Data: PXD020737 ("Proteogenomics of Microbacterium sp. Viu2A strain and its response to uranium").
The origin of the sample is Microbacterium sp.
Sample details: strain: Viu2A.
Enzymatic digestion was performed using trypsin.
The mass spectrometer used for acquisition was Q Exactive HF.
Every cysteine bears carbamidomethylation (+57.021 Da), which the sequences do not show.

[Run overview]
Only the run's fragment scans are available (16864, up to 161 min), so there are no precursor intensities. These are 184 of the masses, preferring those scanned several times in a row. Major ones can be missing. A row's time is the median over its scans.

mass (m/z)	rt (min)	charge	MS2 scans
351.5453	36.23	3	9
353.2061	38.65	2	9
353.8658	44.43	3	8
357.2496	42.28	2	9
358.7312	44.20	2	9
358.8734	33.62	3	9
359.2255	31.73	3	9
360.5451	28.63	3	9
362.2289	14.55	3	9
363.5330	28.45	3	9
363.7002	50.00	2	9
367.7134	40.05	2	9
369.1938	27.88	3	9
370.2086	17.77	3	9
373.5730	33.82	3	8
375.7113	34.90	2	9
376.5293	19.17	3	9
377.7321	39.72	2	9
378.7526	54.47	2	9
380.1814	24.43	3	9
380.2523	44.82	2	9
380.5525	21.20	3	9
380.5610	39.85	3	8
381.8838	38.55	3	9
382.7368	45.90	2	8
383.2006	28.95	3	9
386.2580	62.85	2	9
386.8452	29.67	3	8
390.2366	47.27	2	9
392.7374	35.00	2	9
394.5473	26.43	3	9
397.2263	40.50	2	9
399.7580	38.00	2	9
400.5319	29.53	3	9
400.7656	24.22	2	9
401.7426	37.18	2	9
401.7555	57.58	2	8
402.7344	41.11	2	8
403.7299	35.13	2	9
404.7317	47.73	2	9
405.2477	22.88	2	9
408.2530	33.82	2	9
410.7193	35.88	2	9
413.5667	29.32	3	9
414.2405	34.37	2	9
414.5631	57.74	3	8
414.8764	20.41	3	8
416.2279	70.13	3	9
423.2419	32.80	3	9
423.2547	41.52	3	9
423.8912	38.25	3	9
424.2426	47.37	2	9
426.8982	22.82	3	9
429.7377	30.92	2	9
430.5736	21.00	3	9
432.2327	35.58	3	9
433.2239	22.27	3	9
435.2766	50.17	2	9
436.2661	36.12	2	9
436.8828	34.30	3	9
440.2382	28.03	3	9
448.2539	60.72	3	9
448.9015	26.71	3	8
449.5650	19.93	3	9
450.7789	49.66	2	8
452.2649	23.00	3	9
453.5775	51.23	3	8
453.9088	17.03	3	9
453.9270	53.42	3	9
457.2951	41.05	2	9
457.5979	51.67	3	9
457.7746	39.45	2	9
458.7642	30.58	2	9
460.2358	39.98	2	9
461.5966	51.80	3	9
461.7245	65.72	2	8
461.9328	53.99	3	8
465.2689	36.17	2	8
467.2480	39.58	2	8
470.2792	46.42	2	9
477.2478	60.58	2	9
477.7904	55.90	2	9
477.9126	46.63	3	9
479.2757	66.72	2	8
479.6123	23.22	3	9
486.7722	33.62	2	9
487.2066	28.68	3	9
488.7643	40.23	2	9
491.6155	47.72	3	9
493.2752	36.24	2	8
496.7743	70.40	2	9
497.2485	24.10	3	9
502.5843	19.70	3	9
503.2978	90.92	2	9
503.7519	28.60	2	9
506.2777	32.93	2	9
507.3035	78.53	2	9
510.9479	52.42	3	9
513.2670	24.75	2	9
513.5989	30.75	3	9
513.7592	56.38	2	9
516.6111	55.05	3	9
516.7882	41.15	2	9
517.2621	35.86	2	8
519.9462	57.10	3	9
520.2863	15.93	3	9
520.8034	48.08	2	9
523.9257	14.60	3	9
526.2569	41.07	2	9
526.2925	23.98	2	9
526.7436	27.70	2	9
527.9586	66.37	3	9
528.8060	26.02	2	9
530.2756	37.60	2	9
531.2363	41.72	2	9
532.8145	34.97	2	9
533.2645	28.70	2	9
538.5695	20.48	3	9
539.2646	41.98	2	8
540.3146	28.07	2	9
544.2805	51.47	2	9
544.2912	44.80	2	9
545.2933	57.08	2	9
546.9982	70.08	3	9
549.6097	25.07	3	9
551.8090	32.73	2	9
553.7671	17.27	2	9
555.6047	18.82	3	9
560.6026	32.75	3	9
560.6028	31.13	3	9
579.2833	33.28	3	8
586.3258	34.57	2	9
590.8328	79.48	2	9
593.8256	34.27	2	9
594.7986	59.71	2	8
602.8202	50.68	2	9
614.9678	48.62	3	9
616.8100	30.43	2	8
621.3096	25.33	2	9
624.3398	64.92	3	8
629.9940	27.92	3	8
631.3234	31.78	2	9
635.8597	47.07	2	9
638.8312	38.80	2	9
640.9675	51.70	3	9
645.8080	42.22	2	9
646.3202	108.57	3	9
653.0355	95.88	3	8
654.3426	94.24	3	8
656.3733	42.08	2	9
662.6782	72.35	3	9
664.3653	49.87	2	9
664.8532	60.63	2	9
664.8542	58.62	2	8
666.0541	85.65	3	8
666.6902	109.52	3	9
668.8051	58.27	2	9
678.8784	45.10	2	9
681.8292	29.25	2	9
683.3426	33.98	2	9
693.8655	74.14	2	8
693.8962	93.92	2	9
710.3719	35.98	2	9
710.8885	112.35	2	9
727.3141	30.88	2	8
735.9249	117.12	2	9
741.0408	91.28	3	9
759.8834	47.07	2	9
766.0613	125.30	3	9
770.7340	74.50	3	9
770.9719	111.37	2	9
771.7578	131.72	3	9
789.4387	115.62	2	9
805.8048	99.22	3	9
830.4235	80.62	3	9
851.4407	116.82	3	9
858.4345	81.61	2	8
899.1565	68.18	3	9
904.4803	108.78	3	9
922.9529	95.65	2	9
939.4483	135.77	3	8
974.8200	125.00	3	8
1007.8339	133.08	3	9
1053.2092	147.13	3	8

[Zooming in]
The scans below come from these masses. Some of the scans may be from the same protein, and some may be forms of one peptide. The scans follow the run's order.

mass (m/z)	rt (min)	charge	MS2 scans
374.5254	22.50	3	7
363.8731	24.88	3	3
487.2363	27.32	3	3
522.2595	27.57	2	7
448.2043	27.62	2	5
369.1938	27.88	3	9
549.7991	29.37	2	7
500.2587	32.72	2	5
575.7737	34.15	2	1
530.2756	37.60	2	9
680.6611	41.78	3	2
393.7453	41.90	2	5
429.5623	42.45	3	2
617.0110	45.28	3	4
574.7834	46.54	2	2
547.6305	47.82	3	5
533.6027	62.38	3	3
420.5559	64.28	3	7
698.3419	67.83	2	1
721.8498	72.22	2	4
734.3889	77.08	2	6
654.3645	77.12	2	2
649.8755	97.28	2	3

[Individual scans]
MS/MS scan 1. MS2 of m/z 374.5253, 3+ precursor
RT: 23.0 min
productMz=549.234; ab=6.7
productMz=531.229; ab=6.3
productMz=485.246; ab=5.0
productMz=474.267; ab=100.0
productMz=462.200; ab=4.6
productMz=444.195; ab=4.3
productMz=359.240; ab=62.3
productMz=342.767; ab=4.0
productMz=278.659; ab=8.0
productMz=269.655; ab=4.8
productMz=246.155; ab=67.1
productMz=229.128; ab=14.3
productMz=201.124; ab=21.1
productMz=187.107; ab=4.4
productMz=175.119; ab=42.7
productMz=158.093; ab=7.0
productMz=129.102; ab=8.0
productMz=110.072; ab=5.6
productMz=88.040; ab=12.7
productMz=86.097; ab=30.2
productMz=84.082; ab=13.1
Assignments: y1 175.119 | y2 246.155 | y3 359.240 | y4 474.267 | b4 462.200 | b5 549.234 | y1-NH3 158.093 | y2-NH3 229.128 | y5-NH3(2+) 278.659 | b4-H2O 444.195 | internal-SV 187.107 | immonium K-NH3 84.082 | immonium L/I 86.097 | immonium D 88.040
Candidate sequences:
- M[+15.9949]DKASVDLAR (near certain, 99%)

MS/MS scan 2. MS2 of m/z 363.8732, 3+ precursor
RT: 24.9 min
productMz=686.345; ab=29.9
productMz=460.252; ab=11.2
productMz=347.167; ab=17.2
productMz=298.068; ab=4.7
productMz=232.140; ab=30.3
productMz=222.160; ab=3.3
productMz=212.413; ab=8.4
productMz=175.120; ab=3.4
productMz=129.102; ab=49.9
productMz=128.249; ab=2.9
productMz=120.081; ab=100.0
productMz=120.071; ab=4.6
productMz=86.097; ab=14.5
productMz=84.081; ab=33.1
Assignments: y1 175.120 | y2 232.140 | y3 347.167 | y4 460.252 | y6 686.345 | immonium K-NH3 84.081 | immonium L/I 86.097 | immonium F 120.081
Candidate sequences:
- FKKPELDGR (near certain, 99%)

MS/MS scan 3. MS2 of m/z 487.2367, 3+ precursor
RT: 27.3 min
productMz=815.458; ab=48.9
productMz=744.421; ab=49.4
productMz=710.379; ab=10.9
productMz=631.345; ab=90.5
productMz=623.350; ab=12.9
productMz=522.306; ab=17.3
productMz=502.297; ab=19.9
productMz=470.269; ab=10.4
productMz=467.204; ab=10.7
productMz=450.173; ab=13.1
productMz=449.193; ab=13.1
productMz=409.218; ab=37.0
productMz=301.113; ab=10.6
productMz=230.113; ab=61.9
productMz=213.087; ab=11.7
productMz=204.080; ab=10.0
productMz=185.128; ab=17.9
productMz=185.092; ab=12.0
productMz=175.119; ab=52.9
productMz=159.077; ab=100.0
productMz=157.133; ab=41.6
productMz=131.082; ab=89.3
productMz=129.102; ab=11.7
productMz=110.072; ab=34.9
Assignments: y1 175.119 | y3 409.218 | y4 522.306 | y5 623.350 | y6 710.379 | b4 467.204 | b4-H2O 449.193 | b4-NH3 450.173 | immonium H 110.072
Candidate sequences:
- QHSNPDASTIYAR (near certain, 99%)

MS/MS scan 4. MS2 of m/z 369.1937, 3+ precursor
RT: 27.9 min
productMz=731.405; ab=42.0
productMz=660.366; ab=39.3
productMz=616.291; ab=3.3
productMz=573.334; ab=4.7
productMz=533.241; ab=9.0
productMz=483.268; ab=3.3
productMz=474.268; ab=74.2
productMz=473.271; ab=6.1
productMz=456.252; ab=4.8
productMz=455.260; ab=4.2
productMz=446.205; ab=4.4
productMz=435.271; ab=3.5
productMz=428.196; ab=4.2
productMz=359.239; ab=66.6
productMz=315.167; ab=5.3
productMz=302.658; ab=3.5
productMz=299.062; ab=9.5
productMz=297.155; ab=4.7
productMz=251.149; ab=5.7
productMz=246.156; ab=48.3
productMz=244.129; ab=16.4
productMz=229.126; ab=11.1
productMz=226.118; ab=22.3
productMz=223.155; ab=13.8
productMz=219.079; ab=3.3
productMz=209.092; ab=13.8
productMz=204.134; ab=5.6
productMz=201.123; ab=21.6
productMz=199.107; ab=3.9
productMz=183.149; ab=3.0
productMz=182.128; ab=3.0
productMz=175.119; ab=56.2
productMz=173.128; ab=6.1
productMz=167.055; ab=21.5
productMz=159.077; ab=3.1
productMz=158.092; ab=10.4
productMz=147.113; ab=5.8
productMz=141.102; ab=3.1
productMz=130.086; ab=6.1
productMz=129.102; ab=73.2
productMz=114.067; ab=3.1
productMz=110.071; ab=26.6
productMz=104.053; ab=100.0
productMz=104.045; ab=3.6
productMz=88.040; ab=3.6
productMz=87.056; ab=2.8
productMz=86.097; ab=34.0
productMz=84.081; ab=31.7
Compared with scan 1, the neutral mass is about 15.99 Da lighter. The peaks in common include that scan's y1, y2, y3 and y4. Moved by the same mass: that scan's b4 to 446.205, b5 to 533.241.
Assignments: y1 175.119 | y2 246.156 | y3 359.239 | y4 474.268 | y5 573.334 | y6 660.366 | y7 731.405 | b4 446.205 | b5 533.241 | y1-NH3 158.092 | y2-NH3 229.126 | y4-H2O 456.252 | b4-H2O 428.196 | a2 219.079 | internal-AS 159.077 | internal-DK 244.129 | internal-DKA 315.167 | immonium K-NH3 84.081 | immonium L/I 86.097 | immonium D 88.040 | immonium M 104.053
Candidate sequences:
- MDKASVDLAR (near certain, 99%)

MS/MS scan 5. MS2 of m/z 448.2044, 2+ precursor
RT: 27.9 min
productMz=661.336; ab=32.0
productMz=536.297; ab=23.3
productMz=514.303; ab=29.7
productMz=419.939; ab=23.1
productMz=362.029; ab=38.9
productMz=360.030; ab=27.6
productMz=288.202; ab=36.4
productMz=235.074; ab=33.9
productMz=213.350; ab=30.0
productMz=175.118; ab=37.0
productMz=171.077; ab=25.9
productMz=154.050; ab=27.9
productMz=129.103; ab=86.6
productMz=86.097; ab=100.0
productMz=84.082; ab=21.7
Assignments: y1 175.118 | y2 288.202 | y5 661.336 | b2 235.074 | b2-CH4SO 171.077 | immonium L/I 86.097
Candidate sequences:
- SM[+15.9949]M[+15.9949]PEIR (near certain, 99%)

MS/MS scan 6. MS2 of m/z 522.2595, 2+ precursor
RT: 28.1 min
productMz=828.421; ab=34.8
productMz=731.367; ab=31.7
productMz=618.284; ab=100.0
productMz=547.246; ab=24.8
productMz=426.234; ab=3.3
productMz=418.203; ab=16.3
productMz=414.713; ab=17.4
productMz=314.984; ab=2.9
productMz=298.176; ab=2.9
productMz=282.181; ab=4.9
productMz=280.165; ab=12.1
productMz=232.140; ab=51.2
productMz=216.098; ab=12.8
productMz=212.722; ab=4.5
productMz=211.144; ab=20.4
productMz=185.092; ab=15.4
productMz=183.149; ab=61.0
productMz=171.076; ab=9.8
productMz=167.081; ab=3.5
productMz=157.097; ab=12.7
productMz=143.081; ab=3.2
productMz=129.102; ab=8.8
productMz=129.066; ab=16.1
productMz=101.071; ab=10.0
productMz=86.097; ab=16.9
Assignments: y2 232.140 | y4 418.203 | y5 547.246 | y6 618.284 | y7 731.367 | y8 828.421 | y8(2+) 414.713 | b2 129.066 | b3 216.098 | b5 426.234 | a2 101.071 | internal-SP-CO 157.097 | internal-SP-H2O 167.081 | internal-PI-CO 183.149 | internal-SP 185.092 | internal-PI 211.144 | internal-SPI-H2O 280.165 | internal-PIA 282.181 | internal-SPI 298.176 | immonium L/I 86.097
Candidate sequences:
- GASPIAEADGR (near certain, 99%)

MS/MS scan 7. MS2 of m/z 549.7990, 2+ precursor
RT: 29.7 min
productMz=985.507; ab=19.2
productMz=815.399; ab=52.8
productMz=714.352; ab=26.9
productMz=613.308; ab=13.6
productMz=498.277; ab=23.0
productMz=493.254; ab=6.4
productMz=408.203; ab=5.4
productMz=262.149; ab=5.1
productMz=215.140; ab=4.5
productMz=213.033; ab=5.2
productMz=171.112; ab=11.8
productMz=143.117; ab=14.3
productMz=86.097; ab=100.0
Assignments: y2 262.149 | y4 498.277 | y5 613.308 | y6 714.352 | y7 815.399 | y7(2+) 408.203 | y9 985.507 | y9(2+) 493.254 | b2 171.112 | a2 143.117 | internal-IT 215.140 | immonium L/I 86.097
Candidate sequences:
- LGITTDHVSR (near certain, 99%)

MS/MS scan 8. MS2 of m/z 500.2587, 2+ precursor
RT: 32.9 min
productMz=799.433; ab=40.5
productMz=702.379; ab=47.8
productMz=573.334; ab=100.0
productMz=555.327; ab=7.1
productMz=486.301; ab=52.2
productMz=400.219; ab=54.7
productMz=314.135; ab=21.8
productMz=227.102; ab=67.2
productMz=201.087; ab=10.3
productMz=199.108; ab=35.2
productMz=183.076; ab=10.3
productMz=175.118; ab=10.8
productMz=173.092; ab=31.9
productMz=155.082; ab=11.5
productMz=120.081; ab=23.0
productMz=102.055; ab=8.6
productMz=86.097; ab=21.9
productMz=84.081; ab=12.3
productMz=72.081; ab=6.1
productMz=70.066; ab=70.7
Assignments: y1 175.118 | y4 486.301 | y5 573.334 | y6 702.379 | y7 799.433 | y7(2+) 400.219 | b2 201.087 | y5-H2O 555.327 | b2-H2O 183.076 | a1 102.055 | a2 173.092 | internal-PE-CO 199.108 | internal-PE 227.102 | internal-PES 314.135 | immonium P 70.066 | immonium L/I 86.097
Candidate sequences:
- EAPESPLTR (near certain, 99%)

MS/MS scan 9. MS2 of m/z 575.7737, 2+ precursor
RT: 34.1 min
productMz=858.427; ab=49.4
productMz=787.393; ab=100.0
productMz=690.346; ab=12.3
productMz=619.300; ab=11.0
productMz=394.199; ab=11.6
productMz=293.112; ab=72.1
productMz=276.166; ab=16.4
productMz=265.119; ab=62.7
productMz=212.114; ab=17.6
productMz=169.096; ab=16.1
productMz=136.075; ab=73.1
Assignments: y2 276.166 | y5 619.300 | y6 690.346 | y7 787.393 | y7(2+) 394.199 | y8 858.427 | b2 293.112 | a2 265.119 | internal-AP 169.096 | immonium Y 136.075
Candidate sequences:
- YEAPAVDETR (near certain, 99%)

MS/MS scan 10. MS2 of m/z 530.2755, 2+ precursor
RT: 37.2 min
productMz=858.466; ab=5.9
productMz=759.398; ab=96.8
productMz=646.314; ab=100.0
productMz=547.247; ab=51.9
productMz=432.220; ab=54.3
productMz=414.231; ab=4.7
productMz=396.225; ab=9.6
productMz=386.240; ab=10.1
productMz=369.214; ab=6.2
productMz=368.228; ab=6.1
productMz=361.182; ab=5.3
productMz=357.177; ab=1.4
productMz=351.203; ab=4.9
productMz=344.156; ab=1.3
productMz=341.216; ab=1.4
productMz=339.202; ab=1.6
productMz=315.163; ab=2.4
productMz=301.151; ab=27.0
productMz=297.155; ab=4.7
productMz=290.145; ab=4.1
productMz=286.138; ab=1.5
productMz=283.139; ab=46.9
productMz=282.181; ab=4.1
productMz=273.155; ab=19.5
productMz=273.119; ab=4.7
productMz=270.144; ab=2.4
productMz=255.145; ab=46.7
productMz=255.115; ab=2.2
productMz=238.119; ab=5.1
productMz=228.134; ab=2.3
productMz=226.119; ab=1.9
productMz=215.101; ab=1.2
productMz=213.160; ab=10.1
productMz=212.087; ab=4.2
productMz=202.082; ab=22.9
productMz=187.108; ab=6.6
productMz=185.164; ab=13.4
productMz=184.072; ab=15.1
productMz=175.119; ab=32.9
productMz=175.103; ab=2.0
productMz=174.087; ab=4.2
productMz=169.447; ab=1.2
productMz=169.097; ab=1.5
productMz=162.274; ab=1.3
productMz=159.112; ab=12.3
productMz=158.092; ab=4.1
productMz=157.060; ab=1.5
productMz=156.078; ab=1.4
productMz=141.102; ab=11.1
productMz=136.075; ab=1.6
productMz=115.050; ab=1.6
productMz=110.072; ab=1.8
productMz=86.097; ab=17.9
Assignments: y1 175.119 | y2 290.145 | y3 361.182 | y4 432.220 | y5 547.247 | y6 646.314 | y7 759.398 | y8 858.466 | b2 115.050 | b3 202.082 | b4 301.151 | b5 414.231 | y1-NH3 158.092 | y2-NH3 273.119 | y3-NH3 344.156 | b3-H2O 184.072 | b4-H2O 283.139 | b5-H2O 396.225 | a3 174.087 | a4 273.155 | a5 386.240 | internal-SV-CO 159.112 | internal-SV-H2O 169.097 | internal-VI-CO 185.164 | internal-SV 187.108 | internal-VI 213.160 | internal-VD 215.101 | internal-VDA 286.138 | internal-VDAA 357.177 | immonium L/I 86.097
Candidate sequences:
- GGSVIVDAADR (near certain, 99%)

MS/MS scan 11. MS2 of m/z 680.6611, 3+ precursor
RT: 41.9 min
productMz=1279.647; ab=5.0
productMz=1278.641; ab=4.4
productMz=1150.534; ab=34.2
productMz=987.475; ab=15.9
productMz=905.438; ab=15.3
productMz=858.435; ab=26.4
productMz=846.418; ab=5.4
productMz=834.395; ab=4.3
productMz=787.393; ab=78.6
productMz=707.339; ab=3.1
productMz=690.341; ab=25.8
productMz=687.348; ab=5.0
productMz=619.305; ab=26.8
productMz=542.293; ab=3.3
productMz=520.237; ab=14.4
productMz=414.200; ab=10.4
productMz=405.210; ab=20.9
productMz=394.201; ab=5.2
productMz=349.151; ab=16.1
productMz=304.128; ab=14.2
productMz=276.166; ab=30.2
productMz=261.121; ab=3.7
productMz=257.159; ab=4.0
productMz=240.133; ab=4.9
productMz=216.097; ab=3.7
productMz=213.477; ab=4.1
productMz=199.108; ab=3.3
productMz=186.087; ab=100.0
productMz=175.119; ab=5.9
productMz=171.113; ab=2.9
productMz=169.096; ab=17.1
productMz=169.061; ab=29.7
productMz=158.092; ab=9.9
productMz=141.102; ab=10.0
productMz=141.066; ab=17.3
Relative to scan 9, the neutral mass is about 889.43 Da heavier. Shared peaks include scan 9's y2, y5, y6, y7, y7(2+) and y8.
Assignments: y1 175.119 | y2 276.166 | y3 405.210 | y4 520.237 | y5 619.305 | y6 690.341 | y7 787.393 | y7(2+) 394.201 | y8 858.435 | y9 987.475 | y10 1150.534 | y11 1278.641 | y15(2+) 846.418 | b2 186.087 | b3 349.151 | b2-NH3 169.061 | a2 158.092 | internal-AP-CO 141.102 | internal-AP 169.096 | internal-AV 171.113 | internal-PT 199.108 | internal-SQ 216.097 | internal-APA 240.133 | internal-QK 257.159 | internal-PTSQ 414.200 | internal-PTSQK 542.293 | y11 M+1 1279.647
Candidate sequences:
- ANYPTSQKYEAPAVDETR (near certain, 99%)

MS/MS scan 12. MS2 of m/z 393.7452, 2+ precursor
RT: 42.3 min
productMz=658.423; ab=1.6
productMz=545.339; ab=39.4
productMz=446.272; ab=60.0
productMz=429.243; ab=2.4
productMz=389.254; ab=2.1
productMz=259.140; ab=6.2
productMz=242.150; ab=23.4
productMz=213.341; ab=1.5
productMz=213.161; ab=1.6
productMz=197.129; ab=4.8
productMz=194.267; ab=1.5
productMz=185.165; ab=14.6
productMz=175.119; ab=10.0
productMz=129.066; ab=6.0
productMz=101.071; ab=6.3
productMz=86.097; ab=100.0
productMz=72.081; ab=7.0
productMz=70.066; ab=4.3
Assignments: y1 175.119 | y3 389.254 | y4 446.272 | y5 545.339 | y6 658.423 | b2 129.066 | b3 242.150 | y2-NH3 259.140 | y4-NH3 429.243 | a2 101.071 | internal-IV-CO 185.165 | internal-IV 213.161 | immonium V 72.081 | immonium L/I 86.097
Candidate sequences:
- GAIVGLTR (near certain, 99%)

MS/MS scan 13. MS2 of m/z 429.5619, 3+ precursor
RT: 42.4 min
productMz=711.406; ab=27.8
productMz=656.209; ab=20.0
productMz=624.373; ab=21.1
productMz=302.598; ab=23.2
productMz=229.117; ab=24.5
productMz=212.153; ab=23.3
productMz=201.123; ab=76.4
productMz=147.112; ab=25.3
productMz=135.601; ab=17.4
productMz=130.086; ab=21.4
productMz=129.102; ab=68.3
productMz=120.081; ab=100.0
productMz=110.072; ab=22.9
Assignments: y1 147.112 | y6 624.373 | y7 711.406 | b2 229.117 | y1-H2O 129.102 | y1-NH3 130.086 | a2 201.123 | immonium H 110.072 | immonium F 120.081
Candidate sequences:
- VEEAFSGHALVK (very likely, 90%)

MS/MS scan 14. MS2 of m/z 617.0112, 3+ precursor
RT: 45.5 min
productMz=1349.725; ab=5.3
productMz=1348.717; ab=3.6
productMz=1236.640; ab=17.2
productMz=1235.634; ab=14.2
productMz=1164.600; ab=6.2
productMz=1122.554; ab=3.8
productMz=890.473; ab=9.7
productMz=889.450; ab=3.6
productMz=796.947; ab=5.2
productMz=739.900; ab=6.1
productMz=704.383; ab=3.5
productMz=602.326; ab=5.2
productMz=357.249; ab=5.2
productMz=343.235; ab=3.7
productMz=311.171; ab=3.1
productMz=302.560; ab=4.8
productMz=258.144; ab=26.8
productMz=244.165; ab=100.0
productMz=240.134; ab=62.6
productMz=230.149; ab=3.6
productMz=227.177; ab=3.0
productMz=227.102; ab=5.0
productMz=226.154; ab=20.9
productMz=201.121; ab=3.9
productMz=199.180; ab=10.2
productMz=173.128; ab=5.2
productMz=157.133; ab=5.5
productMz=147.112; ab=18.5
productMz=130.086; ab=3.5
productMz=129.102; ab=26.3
Assignments: y1 147.112 | y2 244.165 | y3 357.249 | y12(2+) 704.383 | y13(2+) 739.900 | b3 258.144 | y1-H2O 129.102 | y1-NH3 130.086 | y2-H2O 226.154 | b3-H2O 240.134 | a3 230.149 | internal-SI-CO 173.128 | internal-II-CO 199.180 | internal-SI 201.121 | internal-II 227.177
Candidate sequences:
- GSIIATGQKEHEQILPK (very likely, 90%)

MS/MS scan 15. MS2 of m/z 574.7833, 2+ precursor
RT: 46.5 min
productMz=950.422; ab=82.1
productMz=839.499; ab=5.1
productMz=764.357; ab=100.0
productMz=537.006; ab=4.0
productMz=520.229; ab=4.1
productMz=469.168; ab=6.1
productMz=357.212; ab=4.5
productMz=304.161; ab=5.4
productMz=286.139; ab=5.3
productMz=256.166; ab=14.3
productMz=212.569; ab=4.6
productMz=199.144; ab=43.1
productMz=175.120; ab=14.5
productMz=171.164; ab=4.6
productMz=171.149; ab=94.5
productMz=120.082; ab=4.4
Assignments: y1 175.120 | y2 304.161 | y6 764.357 | y8 950.422 | b2 199.144 | b3 256.166 | a2 171.149 | internal-VGE 286.139 | immonium F 120.082
Candidate sequences:
- VVGEPFSEER (near certain, 99%)

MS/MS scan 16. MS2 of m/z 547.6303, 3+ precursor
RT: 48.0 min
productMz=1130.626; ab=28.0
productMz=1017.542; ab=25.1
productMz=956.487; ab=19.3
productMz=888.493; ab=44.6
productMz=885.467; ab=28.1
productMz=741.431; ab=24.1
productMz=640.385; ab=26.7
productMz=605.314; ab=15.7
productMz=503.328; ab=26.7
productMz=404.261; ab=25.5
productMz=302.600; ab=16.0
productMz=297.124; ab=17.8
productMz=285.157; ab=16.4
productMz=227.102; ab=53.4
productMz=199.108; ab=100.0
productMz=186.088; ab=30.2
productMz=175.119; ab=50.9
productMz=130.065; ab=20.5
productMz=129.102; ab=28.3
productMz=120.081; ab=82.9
Assignments: y1 175.119 | y3 404.261 | y4 503.328 | y5 640.385 | y6 741.431 | y7 888.493 | y8 1017.542 | y9 1130.626 | b2 227.102 | a2 199.108 | internal-GQ 186.088 | internal-GQV 285.157 | immonium F 120.081
Candidate sequences:
- PEGQVLEFTHVTKR (near certain, 99%)

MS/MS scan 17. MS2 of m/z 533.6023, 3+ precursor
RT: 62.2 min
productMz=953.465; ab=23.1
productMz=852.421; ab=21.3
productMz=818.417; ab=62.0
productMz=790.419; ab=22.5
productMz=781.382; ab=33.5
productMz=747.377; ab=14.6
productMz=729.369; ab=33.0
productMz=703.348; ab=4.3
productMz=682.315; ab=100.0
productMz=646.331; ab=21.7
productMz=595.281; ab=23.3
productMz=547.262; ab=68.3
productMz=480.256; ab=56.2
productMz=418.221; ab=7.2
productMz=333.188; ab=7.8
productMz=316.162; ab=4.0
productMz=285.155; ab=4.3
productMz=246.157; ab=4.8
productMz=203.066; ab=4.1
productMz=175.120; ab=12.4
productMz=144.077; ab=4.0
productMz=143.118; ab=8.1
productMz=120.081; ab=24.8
Assignments: y1 175.120 | y2 246.157 | y3 333.188 | y4 480.256 | y5 595.281 | y6 682.315 | y7 781.382 | y8 852.421 | y9 953.465 | b3 418.221 | b4 547.262 | b5 646.331 | b6 747.377 | b7 818.417 | y3-NH3 316.162 | b2-NH3(2+) 144.077 | b6-H2O 729.369 | a7 790.419 | internal-SD 203.066 | immonium F 120.081
Candidate sequences:
- RFNEVTAVSDFSAR (near certain, 99%)

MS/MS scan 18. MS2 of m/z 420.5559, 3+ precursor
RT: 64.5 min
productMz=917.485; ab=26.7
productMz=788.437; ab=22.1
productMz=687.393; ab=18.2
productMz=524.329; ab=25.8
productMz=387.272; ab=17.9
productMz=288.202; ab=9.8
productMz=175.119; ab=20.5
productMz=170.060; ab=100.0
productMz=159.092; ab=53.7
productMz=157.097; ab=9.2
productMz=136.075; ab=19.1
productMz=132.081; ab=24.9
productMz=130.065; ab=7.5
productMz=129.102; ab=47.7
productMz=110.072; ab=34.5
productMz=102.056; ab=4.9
Assignments: y1 175.119 | y2 288.202 | y3 387.272 | y4 524.329 | y5 687.393 | y6 788.437 | y7 917.485 | internal-GV-CO 129.102 | internal-GV 157.097 | immonium E 102.056 | immonium H 110.072 | immonium Y 136.075 | immonium W 159.092
Candidate sequences:
- WGVETYHVLR (near certain, 99%)

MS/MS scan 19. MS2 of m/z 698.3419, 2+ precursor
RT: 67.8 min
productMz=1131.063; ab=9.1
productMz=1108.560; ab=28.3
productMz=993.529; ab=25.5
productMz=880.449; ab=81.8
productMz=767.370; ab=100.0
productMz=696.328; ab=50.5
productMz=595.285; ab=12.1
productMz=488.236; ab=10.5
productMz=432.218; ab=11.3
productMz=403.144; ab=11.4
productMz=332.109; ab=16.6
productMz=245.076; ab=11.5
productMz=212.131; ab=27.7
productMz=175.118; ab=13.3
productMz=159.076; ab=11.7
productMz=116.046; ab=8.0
Assignments: y1 175.118 | y4 432.218 | y5 595.285 | y6 696.328 | y7 767.370 | y8 880.449 | y9 993.529 | y10 1108.560 | b2 159.076 | b4 403.144 | internal-ED 245.076 | internal-SED 332.109
Candidate sequences:
- ASEDLLATYGAER (near certain, 99%)

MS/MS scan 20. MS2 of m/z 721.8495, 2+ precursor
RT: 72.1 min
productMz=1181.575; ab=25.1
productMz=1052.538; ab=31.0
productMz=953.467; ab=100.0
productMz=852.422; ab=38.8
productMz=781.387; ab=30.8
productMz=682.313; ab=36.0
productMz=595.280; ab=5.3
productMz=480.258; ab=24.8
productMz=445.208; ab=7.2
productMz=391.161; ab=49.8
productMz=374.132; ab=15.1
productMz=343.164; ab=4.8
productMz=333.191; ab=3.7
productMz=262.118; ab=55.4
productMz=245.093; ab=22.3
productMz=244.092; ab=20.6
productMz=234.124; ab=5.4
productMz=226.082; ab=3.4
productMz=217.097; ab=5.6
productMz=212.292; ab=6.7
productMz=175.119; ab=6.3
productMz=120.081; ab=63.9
Against scan 17, this peptide measures about 156.10 Da lighter. Shared peaks include scan 17's y1, y3, y4, y5, y6, y7, y8 and y9. Moved by the same mass: scan 17's b3 to 262.118 (b2 here), b4 to 391.161 (b3 here).
Assignments: y1 175.119 | y3 333.191 | y4 480.258 | y5 595.280 | y6 682.313 | y7 781.387 | y8 852.422 | y9 953.467 | y10 1052.538 | y11 1181.575 | b2 262.118 | b3 391.161 | b2-NH3 245.093 | b3-NH3 374.132 | a2 234.124 | internal-NE-H2O 226.082 | internal-NE 244.092 | immonium F 120.081
Candidate sequences:
- FNEVTAVSDFSAR (near certain, 99%)

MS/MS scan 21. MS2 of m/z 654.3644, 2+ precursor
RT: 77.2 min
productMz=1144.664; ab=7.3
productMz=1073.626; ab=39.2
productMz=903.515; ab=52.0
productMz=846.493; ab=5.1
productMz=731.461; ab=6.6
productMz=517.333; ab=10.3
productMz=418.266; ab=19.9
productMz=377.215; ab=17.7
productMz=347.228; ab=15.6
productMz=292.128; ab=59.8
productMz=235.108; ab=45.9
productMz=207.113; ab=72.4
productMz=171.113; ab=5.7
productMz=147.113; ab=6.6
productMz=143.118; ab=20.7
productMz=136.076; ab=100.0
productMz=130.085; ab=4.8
Assignments: y1 147.113 | y3 347.228 | y4 418.266 | y5 517.333 | y7 731.461 | y8 846.493 | y9 903.515 | y11 1073.626 | y12 1144.664 | b2 235.108 | b3 292.128 | y1-NH3 130.085 | a2 207.113 | internal-GL-CO 143.118 | internal-GL 171.113 | immonium Y 136.076
Candidate sequences:
- YAGLGDTIVATVK (near certain, 99%)

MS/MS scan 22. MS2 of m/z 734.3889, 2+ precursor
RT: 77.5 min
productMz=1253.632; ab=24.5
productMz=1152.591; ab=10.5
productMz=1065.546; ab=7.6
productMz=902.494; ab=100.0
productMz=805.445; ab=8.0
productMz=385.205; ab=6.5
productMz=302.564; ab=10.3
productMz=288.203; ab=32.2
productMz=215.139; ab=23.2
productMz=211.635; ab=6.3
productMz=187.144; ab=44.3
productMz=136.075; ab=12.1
Assignments: y2 288.203 | y7 805.445 | y8 902.494 | y10 1152.591 | y11 1253.632 | b2 215.139 | b10 1065.546 | b4-H2O 385.205 | a2 187.144 | immonium Y 136.075
Candidate sequences:
- TLTSYPSLTTDLR (near certain, 99%)

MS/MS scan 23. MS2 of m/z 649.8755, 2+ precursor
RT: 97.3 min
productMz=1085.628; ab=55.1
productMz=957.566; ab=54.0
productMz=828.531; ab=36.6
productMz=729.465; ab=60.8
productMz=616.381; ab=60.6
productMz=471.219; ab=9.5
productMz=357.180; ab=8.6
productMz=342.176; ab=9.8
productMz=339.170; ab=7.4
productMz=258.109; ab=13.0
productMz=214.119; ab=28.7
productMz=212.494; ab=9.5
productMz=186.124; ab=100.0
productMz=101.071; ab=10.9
Assignments: y6 616.381 | y7 729.465 | y8 828.531 | y9 957.566 | y10 1085.628 | b2 214.119 | b3 342.176 | b4 471.219 | a2 186.124 | internal-QE 258.109 | internal-VQE 357.180 | immonium Q 101.071
Candidate sequences:
- NVQEVIGLALSR (very likely, 90%)

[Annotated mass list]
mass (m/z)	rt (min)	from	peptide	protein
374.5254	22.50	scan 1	M[+15.9949]DKASVDLAR	Type 1 glutamine amidotransferase (A0ACD4B430)
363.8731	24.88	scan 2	FKKPELDGR	Alpha-hydroxy-acid oxidizing protein (A0ACD4B3F7)
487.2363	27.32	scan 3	QHSNPDASTIYAR	Htaa domain-containing protein (A0AAD3X0I5)
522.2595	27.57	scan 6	GASPIAEADGR	rpoC
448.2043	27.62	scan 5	SM[+15.9949]M[+15.9949]PEIR	glpK
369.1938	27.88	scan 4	MDKASVDLAR	Type 1 glutamine amidotransferase (A0ACD4B430)
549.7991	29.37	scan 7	LGITTDHVSR	rpsC
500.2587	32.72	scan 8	EAPESPLTR	ABC transporter ATP-binding protein (A0AAD4A036)
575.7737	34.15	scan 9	YEAPAVDETR	Xylose transport system permease protein XylH (A0A4Y4B780)
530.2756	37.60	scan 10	GGSVIVDAADR	ATP-binding cassette domain-containing protein (A0AAJ6AMQ3)
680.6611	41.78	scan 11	ANYPTSQKYEAPAVDETR	Xylose transport system permease protein XylH (A0A4Y4B780)
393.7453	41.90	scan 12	GAIVGLTR	glpK
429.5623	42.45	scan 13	VEEAFSGHALVK	Fatty acid ABC transporter ATP-binding/permease protein (A0AAD3X2P4)
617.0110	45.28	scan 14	GSIIATGQKEHEQILPK	glpK
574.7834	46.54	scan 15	VVGEPFSEER	ABC transporter substrate-binding protein (A0A4Y4B383)
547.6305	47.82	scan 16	PEGQVLEFTHVTKR	ATP-binding cassette domain-containing protein (A0AAJ6AMQ3)
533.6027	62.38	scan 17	RFNEVTAVSDFSAR	ATP-binding cassette domain-containing protein (A0AAJ6AMQ3)
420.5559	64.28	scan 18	WGVETYHVLR	eno
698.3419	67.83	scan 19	ASEDLLATYGAER	3-hydroxybenzoate 4-monooxygenase (A0AAD3ZYF2)
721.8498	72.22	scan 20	FNEVTAVSDFSAR	ATP-binding cassette domain-containing protein (A0AAJ6AMQ3)
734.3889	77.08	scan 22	TLTSYPSLTTDLR	Type 1 glutamine amidotransferase (A0ACD4B430)
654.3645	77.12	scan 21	YAGLGDTIVATVK	rplN
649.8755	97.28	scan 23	NVQEVIGLALSR	glpK

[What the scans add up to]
- Scans 1, 4 and 22: 2 peptides of Type 1 glutamine amidotransferase (NMQ05_13820, A0ACD4B430, Microbacterium maritypicum). These scans cover residues 84-93 and 122-134 of its 181 residues.
- Scans 5, 12, 14 and 23: 4 peptides of Glycerol kinase (glpK, A0AAD4A061, Microbacterium maritypicum). These scans cover residues 24-40, 54-65, 214-220 and 364-371 of its 504 residues.
- Scans 9 and 11: 2 peptides of Xylose transport system permease protein XylH (MLI01_25330, A0A4Y4B780, Microbacterium maritypicum). These scans cover residues 437-454 of its 456 residues.
- Scans 10, 16, 17 and 20: 4 peptides of ATP-binding cassette domain-containing protein (PWF71_15430, A0AAJ6AMQ3, Microbacterium maritypicum). These scans cover residues 2-28 and 224-234 of its 666 residues.